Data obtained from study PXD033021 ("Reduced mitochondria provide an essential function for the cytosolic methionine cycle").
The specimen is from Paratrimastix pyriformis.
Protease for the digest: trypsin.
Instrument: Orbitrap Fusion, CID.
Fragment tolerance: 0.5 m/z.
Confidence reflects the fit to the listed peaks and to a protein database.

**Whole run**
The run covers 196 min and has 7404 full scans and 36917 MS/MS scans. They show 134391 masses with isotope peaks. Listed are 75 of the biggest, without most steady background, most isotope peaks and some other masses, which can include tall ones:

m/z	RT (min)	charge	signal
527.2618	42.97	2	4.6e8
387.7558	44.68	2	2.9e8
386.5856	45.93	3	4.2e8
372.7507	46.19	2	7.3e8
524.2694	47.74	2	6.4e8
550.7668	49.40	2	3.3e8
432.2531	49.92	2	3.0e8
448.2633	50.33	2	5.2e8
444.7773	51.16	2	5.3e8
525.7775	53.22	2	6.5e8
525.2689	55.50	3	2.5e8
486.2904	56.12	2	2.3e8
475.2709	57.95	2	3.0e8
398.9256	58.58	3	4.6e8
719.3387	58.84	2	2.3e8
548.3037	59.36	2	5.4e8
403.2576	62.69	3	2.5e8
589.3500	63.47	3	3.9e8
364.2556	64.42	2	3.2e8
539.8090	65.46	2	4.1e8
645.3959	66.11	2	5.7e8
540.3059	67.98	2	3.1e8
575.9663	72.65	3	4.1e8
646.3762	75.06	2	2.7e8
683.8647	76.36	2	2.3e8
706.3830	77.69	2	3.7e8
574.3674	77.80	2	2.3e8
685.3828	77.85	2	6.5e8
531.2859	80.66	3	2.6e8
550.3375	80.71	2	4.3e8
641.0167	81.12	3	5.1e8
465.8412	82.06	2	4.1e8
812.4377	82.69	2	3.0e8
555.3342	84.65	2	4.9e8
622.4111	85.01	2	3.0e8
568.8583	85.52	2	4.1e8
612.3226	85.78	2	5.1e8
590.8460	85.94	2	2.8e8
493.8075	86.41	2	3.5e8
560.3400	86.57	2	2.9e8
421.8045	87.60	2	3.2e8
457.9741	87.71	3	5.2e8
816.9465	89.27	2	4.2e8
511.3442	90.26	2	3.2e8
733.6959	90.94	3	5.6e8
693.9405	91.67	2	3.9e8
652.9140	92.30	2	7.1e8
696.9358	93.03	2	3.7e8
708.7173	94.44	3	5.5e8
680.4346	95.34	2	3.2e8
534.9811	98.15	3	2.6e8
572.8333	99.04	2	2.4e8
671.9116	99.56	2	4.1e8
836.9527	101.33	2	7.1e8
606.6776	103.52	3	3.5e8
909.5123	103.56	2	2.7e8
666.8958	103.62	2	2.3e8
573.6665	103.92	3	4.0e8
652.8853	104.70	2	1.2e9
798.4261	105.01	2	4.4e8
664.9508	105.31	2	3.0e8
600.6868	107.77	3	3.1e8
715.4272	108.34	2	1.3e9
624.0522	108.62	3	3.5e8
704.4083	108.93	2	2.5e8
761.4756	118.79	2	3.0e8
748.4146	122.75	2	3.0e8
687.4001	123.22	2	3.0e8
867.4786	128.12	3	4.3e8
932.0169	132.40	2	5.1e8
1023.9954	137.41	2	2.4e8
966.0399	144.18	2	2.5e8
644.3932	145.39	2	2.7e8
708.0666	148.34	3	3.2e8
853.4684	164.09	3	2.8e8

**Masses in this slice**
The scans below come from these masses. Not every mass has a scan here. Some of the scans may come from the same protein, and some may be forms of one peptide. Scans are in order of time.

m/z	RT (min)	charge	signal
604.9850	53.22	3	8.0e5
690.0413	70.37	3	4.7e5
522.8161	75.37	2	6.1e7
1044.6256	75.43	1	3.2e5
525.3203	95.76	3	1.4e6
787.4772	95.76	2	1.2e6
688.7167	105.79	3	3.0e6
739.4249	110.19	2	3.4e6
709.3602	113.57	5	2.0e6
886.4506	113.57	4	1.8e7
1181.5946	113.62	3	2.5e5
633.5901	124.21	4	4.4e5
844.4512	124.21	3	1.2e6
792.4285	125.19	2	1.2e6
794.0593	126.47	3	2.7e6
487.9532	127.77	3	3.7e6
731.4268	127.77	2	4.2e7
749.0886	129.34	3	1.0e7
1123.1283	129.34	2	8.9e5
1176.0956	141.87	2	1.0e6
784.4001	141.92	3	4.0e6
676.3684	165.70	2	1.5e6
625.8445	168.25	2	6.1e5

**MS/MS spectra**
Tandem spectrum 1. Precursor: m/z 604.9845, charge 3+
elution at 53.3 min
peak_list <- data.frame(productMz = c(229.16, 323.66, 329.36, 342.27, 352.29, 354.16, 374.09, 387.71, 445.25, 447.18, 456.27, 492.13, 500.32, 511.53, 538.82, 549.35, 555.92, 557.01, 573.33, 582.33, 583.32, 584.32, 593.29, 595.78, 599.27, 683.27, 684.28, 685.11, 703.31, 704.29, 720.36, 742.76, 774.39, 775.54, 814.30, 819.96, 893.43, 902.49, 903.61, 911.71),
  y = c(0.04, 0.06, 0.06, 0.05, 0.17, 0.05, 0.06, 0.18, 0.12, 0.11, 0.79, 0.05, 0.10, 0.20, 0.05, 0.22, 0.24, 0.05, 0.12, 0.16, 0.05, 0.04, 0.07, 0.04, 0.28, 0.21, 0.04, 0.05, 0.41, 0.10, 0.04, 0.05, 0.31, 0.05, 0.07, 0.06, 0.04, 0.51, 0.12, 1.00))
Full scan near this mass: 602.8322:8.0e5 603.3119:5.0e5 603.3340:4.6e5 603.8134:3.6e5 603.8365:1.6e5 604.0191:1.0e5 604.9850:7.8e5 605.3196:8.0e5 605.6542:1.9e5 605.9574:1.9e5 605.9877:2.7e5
Candidate: [+229.1629]-VYGPGAQPMTHAQAR
Match probability: 99%
Assigned peaks: 229.16 y2-NH3; 329.36 b1; 342.27 y6++; 352.29 b5++; 374.09 y3; 387.71 b6++; 445.25 y4; 447.18 y8-H2O++; 456.27 y8++; 500.32 b8++; 511.53 y9-H2O++; 549.35 b3; 555.92 y10++; 582.33 y5; 583.32 y5 iso1; 599.27 p-H2O+++; 683.27 y6; 684.28 y6 iso1; 685.11 b11++; 703.31 b5; 704.29 b5 iso1; 720.36 b12++; 742.76 y14++; 774.39 b6; 775.54 b6 iso1; 814.30 y7; 819.96 b14++; 893.43 y8-H2O; 902.49 b7; 903.61 b7 iso1; 911.71 y8

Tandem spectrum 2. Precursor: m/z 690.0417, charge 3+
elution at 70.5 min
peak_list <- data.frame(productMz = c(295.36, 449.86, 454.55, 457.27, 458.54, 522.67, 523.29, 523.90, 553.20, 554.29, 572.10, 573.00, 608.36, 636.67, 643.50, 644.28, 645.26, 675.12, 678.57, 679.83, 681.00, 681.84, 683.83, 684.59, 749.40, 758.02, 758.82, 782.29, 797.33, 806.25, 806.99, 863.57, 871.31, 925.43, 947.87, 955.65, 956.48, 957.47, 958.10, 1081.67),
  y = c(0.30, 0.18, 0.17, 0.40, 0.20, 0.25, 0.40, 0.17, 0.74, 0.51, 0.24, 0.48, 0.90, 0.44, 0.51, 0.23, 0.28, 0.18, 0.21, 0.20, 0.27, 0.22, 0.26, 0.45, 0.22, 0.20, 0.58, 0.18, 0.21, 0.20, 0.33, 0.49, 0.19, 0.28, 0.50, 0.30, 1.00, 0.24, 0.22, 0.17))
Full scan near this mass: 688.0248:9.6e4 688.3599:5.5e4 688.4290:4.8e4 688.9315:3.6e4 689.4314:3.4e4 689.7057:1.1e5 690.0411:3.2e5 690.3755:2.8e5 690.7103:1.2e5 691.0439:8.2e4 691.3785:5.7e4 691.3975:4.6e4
Candidate: [+229.1629]-LNPNEQVGVIGESGNRR
Match probability: 99%
Assigned peaks: 295.36 y5++; 457.27 b2; 522.67 y10++; 572.10 y11++ or y5-NH3; 636.67 y12++; 758.02 y14++; 797.33 b5; 806.25 y15++; 863.57 y16++; 925.43 b6; 947.87 b16++; 1081.67 b8

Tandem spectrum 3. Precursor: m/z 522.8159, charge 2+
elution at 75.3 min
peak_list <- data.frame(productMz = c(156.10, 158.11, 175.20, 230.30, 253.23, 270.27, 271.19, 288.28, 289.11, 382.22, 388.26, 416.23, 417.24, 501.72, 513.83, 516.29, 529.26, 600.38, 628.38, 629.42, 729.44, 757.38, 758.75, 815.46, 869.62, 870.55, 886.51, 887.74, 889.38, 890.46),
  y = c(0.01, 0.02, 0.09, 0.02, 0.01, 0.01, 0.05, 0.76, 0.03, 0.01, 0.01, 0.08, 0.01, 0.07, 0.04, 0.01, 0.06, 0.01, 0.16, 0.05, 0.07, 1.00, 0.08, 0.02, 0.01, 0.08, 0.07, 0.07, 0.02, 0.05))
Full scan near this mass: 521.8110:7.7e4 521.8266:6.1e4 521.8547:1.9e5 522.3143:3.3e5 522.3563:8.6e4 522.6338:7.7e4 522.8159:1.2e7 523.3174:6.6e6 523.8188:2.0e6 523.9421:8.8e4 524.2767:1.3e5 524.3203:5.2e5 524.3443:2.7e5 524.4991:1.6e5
Candidate: [+229.1629]-GELVEIR
Match probability: 99%
Assigned peaks: 175.20 y1; 271.19 y2-NH3; 288.28 y2; 388.26 a2; 416.23 b2; 513.83 p-H2O++; 529.26 b3; 628.38 b4; 729.44 a5; 757.38 b5; 870.55 b6

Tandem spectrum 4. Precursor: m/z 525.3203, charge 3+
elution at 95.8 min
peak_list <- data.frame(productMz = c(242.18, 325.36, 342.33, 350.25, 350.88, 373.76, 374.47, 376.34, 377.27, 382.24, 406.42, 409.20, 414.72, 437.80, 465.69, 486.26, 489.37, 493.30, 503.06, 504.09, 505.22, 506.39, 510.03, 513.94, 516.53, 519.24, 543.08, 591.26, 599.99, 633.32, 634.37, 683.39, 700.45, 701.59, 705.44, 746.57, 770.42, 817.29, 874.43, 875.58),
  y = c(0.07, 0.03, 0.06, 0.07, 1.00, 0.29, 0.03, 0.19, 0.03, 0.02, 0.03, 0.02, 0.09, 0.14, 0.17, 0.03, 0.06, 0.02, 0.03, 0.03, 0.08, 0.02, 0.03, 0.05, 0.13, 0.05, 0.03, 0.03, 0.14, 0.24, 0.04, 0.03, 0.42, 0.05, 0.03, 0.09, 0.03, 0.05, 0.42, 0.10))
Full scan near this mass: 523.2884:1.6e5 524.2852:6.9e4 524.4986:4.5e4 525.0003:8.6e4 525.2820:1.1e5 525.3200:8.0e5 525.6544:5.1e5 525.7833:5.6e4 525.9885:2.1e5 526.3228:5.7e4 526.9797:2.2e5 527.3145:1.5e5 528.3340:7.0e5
Candidate: [+229.1629]-QAGFLQPNIK[+229.1629]
Match probability: 99%
Assigned peaks: 350.88 y4++; 373.76 b5++; 376.34 y1; 377.27 y1 iso1; 414.72 y5++; 437.80 b6++; 486.26 b3; 489.37 y2; 599.99 b9++; 633.32 b4; 634.37 b4 iso1; 683.39 y4-NH3; 700.45 y4; 701.59 y4 iso1; 746.57 b5; 874.43 b6; 875.58 b6 iso1

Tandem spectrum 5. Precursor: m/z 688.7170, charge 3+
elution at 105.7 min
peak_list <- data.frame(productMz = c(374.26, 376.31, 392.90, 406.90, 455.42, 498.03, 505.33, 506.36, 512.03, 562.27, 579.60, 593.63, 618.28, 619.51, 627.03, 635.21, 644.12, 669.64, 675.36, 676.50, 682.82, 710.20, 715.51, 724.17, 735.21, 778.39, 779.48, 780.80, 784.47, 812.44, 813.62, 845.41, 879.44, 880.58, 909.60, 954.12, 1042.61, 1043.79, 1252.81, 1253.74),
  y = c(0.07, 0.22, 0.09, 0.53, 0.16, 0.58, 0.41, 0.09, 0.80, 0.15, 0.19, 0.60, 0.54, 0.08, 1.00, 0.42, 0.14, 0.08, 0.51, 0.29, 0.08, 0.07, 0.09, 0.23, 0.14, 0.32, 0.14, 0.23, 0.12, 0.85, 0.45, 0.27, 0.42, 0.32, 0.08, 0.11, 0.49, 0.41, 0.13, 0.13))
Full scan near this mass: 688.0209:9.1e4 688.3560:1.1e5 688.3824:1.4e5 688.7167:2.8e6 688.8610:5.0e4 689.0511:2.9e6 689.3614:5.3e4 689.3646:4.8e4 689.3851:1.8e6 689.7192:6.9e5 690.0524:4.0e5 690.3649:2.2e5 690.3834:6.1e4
Candidate: [+229.1629]-NFALHPIYTC[+57.0215]LEK[+229.1629]
Match probability: 99%
Assigned peaks: 376.31 y1; 406.90 b5++; 455.42 b6++; 505.33 y2; 506.36 y2 iso1; 512.03 b7++; 562.27 b3; 593.63 b8++; 618.28 y3; 627.03 y8++; 644.12 b9++; 675.36 b4; 676.50 b4 iso1; 682.82 p-H2O+++; 724.17 b10++; 778.39 y4; 779.48 y4 iso1; 780.80 b11++; 784.47 a5; 812.44 b5; 813.62 b5 iso1; 845.41 b12++; 879.44 y5; 909.60 b6; 1042.61 y6; 1043.79 y6 iso1

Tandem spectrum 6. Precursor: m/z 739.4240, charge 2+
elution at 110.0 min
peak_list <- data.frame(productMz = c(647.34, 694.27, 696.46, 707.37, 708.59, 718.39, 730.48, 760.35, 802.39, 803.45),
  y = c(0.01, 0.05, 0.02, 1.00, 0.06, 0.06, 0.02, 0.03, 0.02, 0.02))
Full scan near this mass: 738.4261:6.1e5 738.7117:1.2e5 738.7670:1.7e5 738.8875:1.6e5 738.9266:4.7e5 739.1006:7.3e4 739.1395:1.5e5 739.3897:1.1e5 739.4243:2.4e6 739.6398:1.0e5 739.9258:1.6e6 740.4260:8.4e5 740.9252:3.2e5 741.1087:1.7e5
Candidate: [+229.1629]-AAGM[+15.9949]AIPVFSIR
Match probability: 60%
Assigned peaks: 718.39 y6; 730.48 p-H2O++; 760.35 b6

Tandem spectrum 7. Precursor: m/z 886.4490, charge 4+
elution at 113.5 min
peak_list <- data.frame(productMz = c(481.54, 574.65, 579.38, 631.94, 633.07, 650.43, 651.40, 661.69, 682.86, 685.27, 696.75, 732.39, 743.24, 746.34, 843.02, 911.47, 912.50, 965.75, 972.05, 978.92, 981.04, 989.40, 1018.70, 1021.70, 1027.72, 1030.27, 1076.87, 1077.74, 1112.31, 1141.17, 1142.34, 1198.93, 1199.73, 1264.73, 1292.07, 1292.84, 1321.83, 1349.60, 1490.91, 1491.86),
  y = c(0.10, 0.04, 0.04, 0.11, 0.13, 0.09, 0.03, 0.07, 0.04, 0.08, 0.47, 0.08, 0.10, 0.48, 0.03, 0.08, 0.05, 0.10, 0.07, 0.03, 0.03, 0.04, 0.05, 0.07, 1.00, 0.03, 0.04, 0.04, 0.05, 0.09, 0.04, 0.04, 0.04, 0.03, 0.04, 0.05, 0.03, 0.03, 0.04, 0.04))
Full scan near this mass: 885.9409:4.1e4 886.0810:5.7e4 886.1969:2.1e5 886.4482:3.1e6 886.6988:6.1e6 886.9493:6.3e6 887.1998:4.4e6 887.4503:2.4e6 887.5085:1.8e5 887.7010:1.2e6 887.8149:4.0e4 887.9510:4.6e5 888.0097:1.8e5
Candidate: [+229.1629]-VLHAPVDWDEVPAEATVYGPGAQPMTHAQAR
Match probability: 90%
Assigned peaks: 481.54 b7++; 579.38 b3; 631.94 b9++; 633.07 y12++; 650.43 b4; 651.40 b4 iso1; 696.75 b10++; 743.24 y14++; 746.34 b11++; 843.02 y16++; 911.47 y8; 912.50 y8 iso1; 1030.27 b17++; 1076.87 y21++; 1141.17 y22++; 1264.73 y12; 1321.83 y13; 1490.91 b11; 1491.86 b11 iso1

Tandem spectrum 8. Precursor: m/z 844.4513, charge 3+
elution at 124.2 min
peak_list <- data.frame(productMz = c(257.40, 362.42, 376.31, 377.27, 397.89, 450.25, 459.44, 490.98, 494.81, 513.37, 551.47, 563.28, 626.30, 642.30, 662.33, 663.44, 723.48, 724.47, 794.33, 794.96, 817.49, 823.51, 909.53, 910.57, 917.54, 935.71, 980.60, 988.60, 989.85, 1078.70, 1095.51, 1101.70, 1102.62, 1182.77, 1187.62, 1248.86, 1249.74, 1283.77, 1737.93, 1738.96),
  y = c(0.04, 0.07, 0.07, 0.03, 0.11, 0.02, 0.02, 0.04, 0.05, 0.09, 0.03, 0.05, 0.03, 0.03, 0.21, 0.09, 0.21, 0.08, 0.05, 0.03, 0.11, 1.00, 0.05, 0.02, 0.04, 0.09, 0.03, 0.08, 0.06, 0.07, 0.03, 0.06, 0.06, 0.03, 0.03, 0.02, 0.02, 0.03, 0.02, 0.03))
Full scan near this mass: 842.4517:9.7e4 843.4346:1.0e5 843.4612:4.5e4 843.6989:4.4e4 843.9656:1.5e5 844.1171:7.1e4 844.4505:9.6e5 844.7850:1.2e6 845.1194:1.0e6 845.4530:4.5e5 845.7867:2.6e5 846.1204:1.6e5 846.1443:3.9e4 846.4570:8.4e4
Candidate: [+229.1629]-FWVPSAALM[+15.9949]TSDADAPIHK[+229.1629]
Match probability: 99%
Assigned peaks: 257.40 y2++; 362.42 y4++; 376.31 y1; 377.27 b1; 397.89 y5++; 490.98 y7++; 494.81 b7++; 513.37 y2; 563.28 b2; 626.30 y3; 642.30 y10++; 662.33 b3; 663.44 b3 iso1; 723.48 y4; 724.47 y4 iso1; 909.53 y6; 910.57 y6 iso1; 917.54 b6; 935.71 y16++; 980.60 y7; 988.60 b7; 1095.51 y8; 1101.70 b8; 1182.77 y9; 1248.86 b9; 1249.74 b9 iso1; 1283.77 y10; 1737.93 b14; 1738.96 b14 iso1

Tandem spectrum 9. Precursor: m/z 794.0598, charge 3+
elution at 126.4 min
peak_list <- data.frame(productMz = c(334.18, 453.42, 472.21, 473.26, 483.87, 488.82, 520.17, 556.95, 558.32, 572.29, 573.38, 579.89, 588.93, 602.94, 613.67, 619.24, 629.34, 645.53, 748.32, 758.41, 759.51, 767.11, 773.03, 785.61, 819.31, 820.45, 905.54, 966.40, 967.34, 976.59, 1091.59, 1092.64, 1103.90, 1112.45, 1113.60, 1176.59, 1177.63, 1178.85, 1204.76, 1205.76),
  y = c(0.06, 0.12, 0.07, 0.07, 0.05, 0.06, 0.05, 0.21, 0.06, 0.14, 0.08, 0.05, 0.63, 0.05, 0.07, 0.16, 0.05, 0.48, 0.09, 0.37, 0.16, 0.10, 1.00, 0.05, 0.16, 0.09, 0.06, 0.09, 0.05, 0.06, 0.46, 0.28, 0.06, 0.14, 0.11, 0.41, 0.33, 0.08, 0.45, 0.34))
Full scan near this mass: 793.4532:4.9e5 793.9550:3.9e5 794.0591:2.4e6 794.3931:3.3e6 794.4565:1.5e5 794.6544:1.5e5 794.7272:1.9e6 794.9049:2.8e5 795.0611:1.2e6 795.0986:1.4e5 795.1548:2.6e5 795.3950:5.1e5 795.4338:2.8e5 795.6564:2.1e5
Candidate: [+229.1629]-SVGVGEFADLPLM[+15.9949]AEFC[+57.0215]HR
Match probability: 99%
Assigned peaks: 453.42 b7++; 472.21 y3; 483.87 y7++; 488.82 b8++; 572.29 b4; 579.89 y9-H2O++; 588.93 y9++; 602.94 b10++; 619.24 y4; 629.34 b5; 645.53 y10++; 748.32 y5; 758.41 b6; 759.51 b6 iso1; 819.31 y6; 820.45 y6 iso1; 905.54 b7; 966.40 y7; 967.34 y7 iso1; 976.59 b8; 1091.59 b9; 1092.64 b9 iso1; 1176.59 y9; 1177.63 y9 iso1; 1204.76 b10; 1205.76 b10 iso1

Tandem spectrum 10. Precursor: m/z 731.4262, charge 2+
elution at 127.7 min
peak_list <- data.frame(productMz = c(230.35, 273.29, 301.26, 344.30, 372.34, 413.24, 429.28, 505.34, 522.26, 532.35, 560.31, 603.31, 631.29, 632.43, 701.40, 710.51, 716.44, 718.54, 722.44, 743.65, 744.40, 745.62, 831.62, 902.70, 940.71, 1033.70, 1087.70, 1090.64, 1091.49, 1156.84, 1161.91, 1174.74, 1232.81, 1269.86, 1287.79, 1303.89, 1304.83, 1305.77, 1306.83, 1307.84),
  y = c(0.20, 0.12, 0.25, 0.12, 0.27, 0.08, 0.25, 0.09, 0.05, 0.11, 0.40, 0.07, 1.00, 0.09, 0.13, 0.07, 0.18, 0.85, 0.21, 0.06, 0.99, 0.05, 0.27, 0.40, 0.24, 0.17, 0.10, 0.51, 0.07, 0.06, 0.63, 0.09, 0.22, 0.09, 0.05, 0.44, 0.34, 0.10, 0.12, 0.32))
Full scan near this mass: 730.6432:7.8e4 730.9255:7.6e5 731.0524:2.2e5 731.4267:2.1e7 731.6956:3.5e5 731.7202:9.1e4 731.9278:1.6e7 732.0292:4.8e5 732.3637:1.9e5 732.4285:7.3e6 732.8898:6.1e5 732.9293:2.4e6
Candidate: [+229.1629]-AAGMAIPVFSIR
Match probability: 99%
Assigned peaks: 273.29 a1; 301.26 b1; 344.30 a2; 372.34 b2; 429.28 b3; 505.34 y4-NH3; 522.26 y4; 532.35 a4; 560.31 b4; 631.29 b5; 632.43 b5 iso1; 701.40 y6-NH3; 716.44 a6; 718.54 y6; 722.44 p-H2O++; 744.40 b6; 831.62 y7; 902.70 y8; 940.71 b8; 1033.70 y9; 1087.70 b9; 1090.64 y10; 1091.49 y10 iso1; 1156.84 b10-H2O; 1161.91 y11; 1174.74 b10; 1269.86 b11-H2O; 1287.79 b11

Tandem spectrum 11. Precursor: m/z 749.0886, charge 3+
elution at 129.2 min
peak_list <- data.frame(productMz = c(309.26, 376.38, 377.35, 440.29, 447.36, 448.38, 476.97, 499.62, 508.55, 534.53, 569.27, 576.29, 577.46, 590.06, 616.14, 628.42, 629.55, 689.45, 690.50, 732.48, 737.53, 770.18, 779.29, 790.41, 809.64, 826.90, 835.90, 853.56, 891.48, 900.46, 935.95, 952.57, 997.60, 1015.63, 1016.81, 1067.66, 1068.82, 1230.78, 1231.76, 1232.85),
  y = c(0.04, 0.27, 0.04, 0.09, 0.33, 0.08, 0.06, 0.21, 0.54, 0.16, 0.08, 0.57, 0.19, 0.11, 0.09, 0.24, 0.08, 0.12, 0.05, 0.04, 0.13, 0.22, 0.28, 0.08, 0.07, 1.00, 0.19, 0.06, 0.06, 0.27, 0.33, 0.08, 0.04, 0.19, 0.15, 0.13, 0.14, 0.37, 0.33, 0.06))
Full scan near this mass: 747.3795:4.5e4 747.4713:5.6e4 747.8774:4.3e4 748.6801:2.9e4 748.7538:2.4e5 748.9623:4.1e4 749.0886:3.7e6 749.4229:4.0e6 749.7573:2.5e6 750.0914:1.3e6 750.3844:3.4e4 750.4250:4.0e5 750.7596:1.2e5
Candidate: [+229.1629]-LN[+0.9840]GLPQVDYPQTLEAK[+229.1629]
Match probability: 90%
Assigned peaks: 376.38 y1; 377.35 y1 iso1; 440.29 b2-H2O; 447.36 y2; 448.38 y2 iso1; 476.97 b7++; 508.55 y7++; 534.53 b8++; 576.29 y3; 577.46 y3 iso1; 590.06 y8++; 616.14 b9++; 628.42 b4; 629.55 b4 iso1; 689.45 y4; 690.50 y4 iso1; 770.18 b12-H2O++; 779.29 b12++; 790.41 y5; 809.64 y12++; 835.90 b13++; 853.56 b6; 900.46 b14++; 935.95 b15++; 952.57 b7; 997.60 y7-H2O; 1015.63 y7; 1016.81 y7 iso1; 1067.66 b8; 1230.78 b9; 1231.76 b9 iso1

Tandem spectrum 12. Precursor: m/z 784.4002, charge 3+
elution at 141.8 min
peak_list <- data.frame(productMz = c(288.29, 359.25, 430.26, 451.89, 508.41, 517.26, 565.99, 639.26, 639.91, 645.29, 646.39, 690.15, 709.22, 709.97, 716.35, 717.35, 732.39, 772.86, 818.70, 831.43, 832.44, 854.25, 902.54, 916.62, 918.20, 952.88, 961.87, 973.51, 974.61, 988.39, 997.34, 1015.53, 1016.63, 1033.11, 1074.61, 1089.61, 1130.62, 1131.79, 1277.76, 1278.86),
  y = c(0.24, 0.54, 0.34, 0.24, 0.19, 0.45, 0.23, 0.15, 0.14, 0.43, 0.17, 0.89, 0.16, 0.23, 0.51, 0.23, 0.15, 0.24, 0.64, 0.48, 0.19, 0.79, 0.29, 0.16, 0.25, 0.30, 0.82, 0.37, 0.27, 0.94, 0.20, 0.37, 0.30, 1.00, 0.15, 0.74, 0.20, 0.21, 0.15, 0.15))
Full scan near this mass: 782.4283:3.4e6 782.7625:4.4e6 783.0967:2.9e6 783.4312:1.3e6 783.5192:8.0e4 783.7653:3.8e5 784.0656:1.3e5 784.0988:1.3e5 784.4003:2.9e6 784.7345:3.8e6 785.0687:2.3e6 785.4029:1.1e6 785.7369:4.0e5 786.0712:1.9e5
Candidate: [+229.1629]-DSWNVALDFTGEAAQSAALR
Match probability: 99%
Assigned peaks: 288.29 y2; 359.25 y3; 430.26 y4; 451.89 b6++; 508.41 b7++; 517.26 y5; 565.99 b8++; 645.29 y6; 646.39 y6 iso1; 690.15 b10++; 716.35 y7; 717.35 y7 iso1; 732.39 b4; 818.70 b13++; 831.43 b5; 832.44 b5 iso1; 854.25 b14++; 902.54 b6; 916.62 y9; 918.20 b15++; 961.87 b16++; 973.51 y10; 974.61 y10 iso1; 997.34 b17++; 1015.53 b7; 1016.63 b7 iso1; 1074.61 y11; 1130.62 b8; 1277.76 b9; 1278.86 b9 iso1

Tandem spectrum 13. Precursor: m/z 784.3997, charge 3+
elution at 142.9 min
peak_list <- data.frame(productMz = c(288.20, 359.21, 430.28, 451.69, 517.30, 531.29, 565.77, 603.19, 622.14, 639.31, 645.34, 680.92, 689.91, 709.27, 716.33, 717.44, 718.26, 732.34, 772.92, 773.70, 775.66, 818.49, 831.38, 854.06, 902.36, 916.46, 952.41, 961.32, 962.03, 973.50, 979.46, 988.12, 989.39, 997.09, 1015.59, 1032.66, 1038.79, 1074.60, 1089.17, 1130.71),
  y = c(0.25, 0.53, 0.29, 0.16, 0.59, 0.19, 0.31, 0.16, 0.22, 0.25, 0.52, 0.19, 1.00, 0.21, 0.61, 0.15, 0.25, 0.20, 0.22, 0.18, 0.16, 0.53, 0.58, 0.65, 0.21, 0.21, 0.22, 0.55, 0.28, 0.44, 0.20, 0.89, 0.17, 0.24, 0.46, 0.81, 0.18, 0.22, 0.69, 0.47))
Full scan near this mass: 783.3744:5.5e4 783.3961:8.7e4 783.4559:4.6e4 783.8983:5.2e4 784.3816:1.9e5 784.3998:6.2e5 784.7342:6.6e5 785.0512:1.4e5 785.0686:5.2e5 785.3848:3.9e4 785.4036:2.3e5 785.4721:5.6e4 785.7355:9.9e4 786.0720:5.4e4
Same precursor as scan 12. Shared peaks include that scan's y3, y4, y5, y6, y7, y9, y10 and y11.
Candidate: [+229.1629]-DSWNVALDFTGEAAQSAALR
Match probability: 99%
Assigned peaks: 288.20 y2; 359.21 y3; 430.28 y4; 451.69 b6++; 517.30 y5; 639.31 b9++; 645.34 y6; 680.92 b10-H2O++; 689.91 b10++; 709.27 b11-H2O++; 716.33 y7; 717.44 y7 iso1; 718.26 b11++; 732.34 b4; 818.49 b13++; 831.38 b5; 854.06 b14++; 902.36 b6; 916.46 y9; 952.41 b16-H2O++; 961.32 b16++; 973.50 y10; 988.12 b17-H2O++; 997.09 b17++; 1015.59 b7; 1032.66 b18++; 1074.60 y11; 1089.17 b19++; 1130.71 b8

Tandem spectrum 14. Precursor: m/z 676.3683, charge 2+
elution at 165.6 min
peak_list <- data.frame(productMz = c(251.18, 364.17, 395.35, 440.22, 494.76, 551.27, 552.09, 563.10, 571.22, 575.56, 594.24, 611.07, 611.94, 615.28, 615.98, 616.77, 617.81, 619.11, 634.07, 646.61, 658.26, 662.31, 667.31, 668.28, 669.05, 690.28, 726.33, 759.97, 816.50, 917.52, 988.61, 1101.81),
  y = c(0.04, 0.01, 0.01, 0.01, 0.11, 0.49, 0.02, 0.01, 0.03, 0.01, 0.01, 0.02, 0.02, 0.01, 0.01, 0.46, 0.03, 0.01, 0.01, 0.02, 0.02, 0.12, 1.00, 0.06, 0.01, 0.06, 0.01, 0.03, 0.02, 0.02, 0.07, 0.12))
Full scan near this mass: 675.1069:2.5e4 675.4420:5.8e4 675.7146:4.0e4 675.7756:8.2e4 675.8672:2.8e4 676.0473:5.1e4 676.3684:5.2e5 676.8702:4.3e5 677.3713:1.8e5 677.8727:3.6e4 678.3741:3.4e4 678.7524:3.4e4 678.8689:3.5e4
Compared with scan 8, the neutral mass is about 1179.61 Da lighter. The peaks in common include scan 8's b3, b6, b7 and b8.
Candidate: [+229.1629]-FWVPSAALMT
Match probability: 99%
Assigned peaks: 251.18 y2; 364.17 y3; 662.31 b3; 667.31 p-H2O++; 690.28 y7; 917.52 b6; 988.61 b7; 1101.81 b8

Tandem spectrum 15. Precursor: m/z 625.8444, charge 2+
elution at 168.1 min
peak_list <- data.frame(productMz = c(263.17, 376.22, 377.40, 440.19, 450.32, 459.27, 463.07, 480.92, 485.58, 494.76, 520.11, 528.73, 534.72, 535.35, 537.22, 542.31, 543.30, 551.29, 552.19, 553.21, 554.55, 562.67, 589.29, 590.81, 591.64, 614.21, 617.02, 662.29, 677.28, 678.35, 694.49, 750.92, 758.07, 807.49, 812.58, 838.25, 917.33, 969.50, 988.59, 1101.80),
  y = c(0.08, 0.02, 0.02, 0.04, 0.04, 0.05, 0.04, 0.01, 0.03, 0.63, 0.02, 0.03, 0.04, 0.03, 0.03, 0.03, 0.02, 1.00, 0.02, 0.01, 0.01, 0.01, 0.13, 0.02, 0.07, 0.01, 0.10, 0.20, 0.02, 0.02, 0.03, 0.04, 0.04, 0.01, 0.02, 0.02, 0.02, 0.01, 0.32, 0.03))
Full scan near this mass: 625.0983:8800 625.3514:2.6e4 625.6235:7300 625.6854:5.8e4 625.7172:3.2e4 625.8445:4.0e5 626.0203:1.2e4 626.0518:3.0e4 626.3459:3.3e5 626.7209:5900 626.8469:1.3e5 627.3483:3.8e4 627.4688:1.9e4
Against scan 14, the neutral mass is about 101.05 Da lighter. The peaks in common include that scan's b3, b6, b7 and b8. Shifted by that mass: scan 14's y3 to 263.17 (y2 here), y7 to 589.29 (y6 here).
Candidate: [+229.1629]-FWVPSAALM
Match probability: 99%
Assigned peaks: 263.17 y2; 535.35 a2; 589.29 y6; 617.02 p-H2O++; 662.29 b3; 917.33 b6; 988.59 b7; 1101.80 b8

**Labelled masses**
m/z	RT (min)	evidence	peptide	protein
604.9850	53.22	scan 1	[+229.1629]-VYGPGAQPMTHAQAR	4-alpha-glucanotransferase (A0ABQ8UTR8)
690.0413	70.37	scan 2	[+229.1629]-LNPNEQVGVIGESGNRR	4-alpha-glucanotransferase (A0ABQ8UTR8)
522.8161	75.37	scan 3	[+229.1629]-GELVEIR	4-alpha-glucanotransferase (A0ABQ8UTR8)
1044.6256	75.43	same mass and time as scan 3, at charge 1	[+229.1629]-GELVEIR	4-alpha-glucanotransferase (A0ABQ8UTR8)
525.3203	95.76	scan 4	[+229.1629]-QAGFLQPNIK[+229.1629]	4-alpha-glucanotransferase (A0ABQ8UTR8)
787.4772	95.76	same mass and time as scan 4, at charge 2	[+229.1629]-QAGFLQPNIK[+229.1629]	4-alpha-glucanotransferase (A0ABQ8UTR8)
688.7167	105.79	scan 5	[+229.1629]-NFALHPIYTC[+57.0215]LEK[+229.1629]	4-alpha-glucanotransferase (A0ABQ8UTR8)
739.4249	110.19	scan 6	[+229.1629]-AAGM[+15.9949]AIPVFSIR (uncertain)	4-alpha-glucanotransferase (A0ABQ8UTR8), if the peptide is right
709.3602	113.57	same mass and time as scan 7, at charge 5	[+229.1629]-VLHAPVDWDEVPAEATVYGPGAQPMTHAQAR	4-alpha-glucanotransferase (A0ABQ8UTR8)
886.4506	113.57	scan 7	[+229.1629]-VLHAPVDWDEVPAEATVYGPGAQPMTHAQAR	4-alpha-glucanotransferase (A0ABQ8UTR8)
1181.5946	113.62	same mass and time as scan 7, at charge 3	[+229.1629]-VLHAPVDWDEVPAEATVYGPGAQPMTHAQAR	4-alpha-glucanotransferase (A0ABQ8UTR8)
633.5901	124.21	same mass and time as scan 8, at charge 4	[+229.1629]-FWVPSAALM[+15.9949]TSDADAPIHK[+229.1629]	4-alpha-glucanotransferase (A0ABQ8UTR8)
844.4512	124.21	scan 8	[+229.1629]-FWVPSAALM[+15.9949]TSDADAPIHK[+229.1629]	4-alpha-glucanotransferase (A0ABQ8UTR8)
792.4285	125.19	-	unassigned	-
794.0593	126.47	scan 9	[+229.1629]-SVGVGEFADLPLM[+15.9949]AEFC[+57.0215]HR	4-alpha-glucanotransferase (A0ABQ8UTR8)
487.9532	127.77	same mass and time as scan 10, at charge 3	[+229.1629]-AAGMAIPVFSIR	4-alpha-glucanotransferase (A0ABQ8UTR8)
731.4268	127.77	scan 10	[+229.1629]-AAGMAIPVFSIR	4-alpha-glucanotransferase (A0ABQ8UTR8)
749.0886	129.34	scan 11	[+229.1629]-LN[+0.9840]GLPQVDYPQTLEAK[+229.1629]	4-alpha-glucanotransferase (A0ABQ8UTR8)
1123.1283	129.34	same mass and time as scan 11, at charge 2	[+229.1629]-LN[+0.9840]GLPQVDYPQTLEAK[+229.1629]	4-alpha-glucanotransferase (A0ABQ8UTR8)
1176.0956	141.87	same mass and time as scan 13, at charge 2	[+229.1629]-DSWNVALDFTGEAAQSAALR	4-alpha-glucanotransferase (A0ABQ8UTR8)
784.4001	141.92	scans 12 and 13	[+229.1629]-DSWNVALDFTGEAAQSAALR	4-alpha-glucanotransferase (A0ABQ8UTR8)
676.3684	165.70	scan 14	[+229.1629]-FWVPSAALMT	4-alpha-glucanotransferase (A0ABQ8UTR8)
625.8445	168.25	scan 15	[+229.1629]-FWVPSAALM	4-alpha-glucanotransferase (A0ABQ8UTR8)

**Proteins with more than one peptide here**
- Scans 1, 2, 3, 4, 5, 7, 8, 9, 10, 11, 12, 13, 14 and 15: 13 peptides of 4-alpha-glucanotransferase (PAPYR_1866, A0ABQ8UTR8). These scans cover residues 139-165, 197-232, 268-308, 330-341, 345-363, 395-407 and 426-441 of its 1027 residues. Scan 6 may belong here too.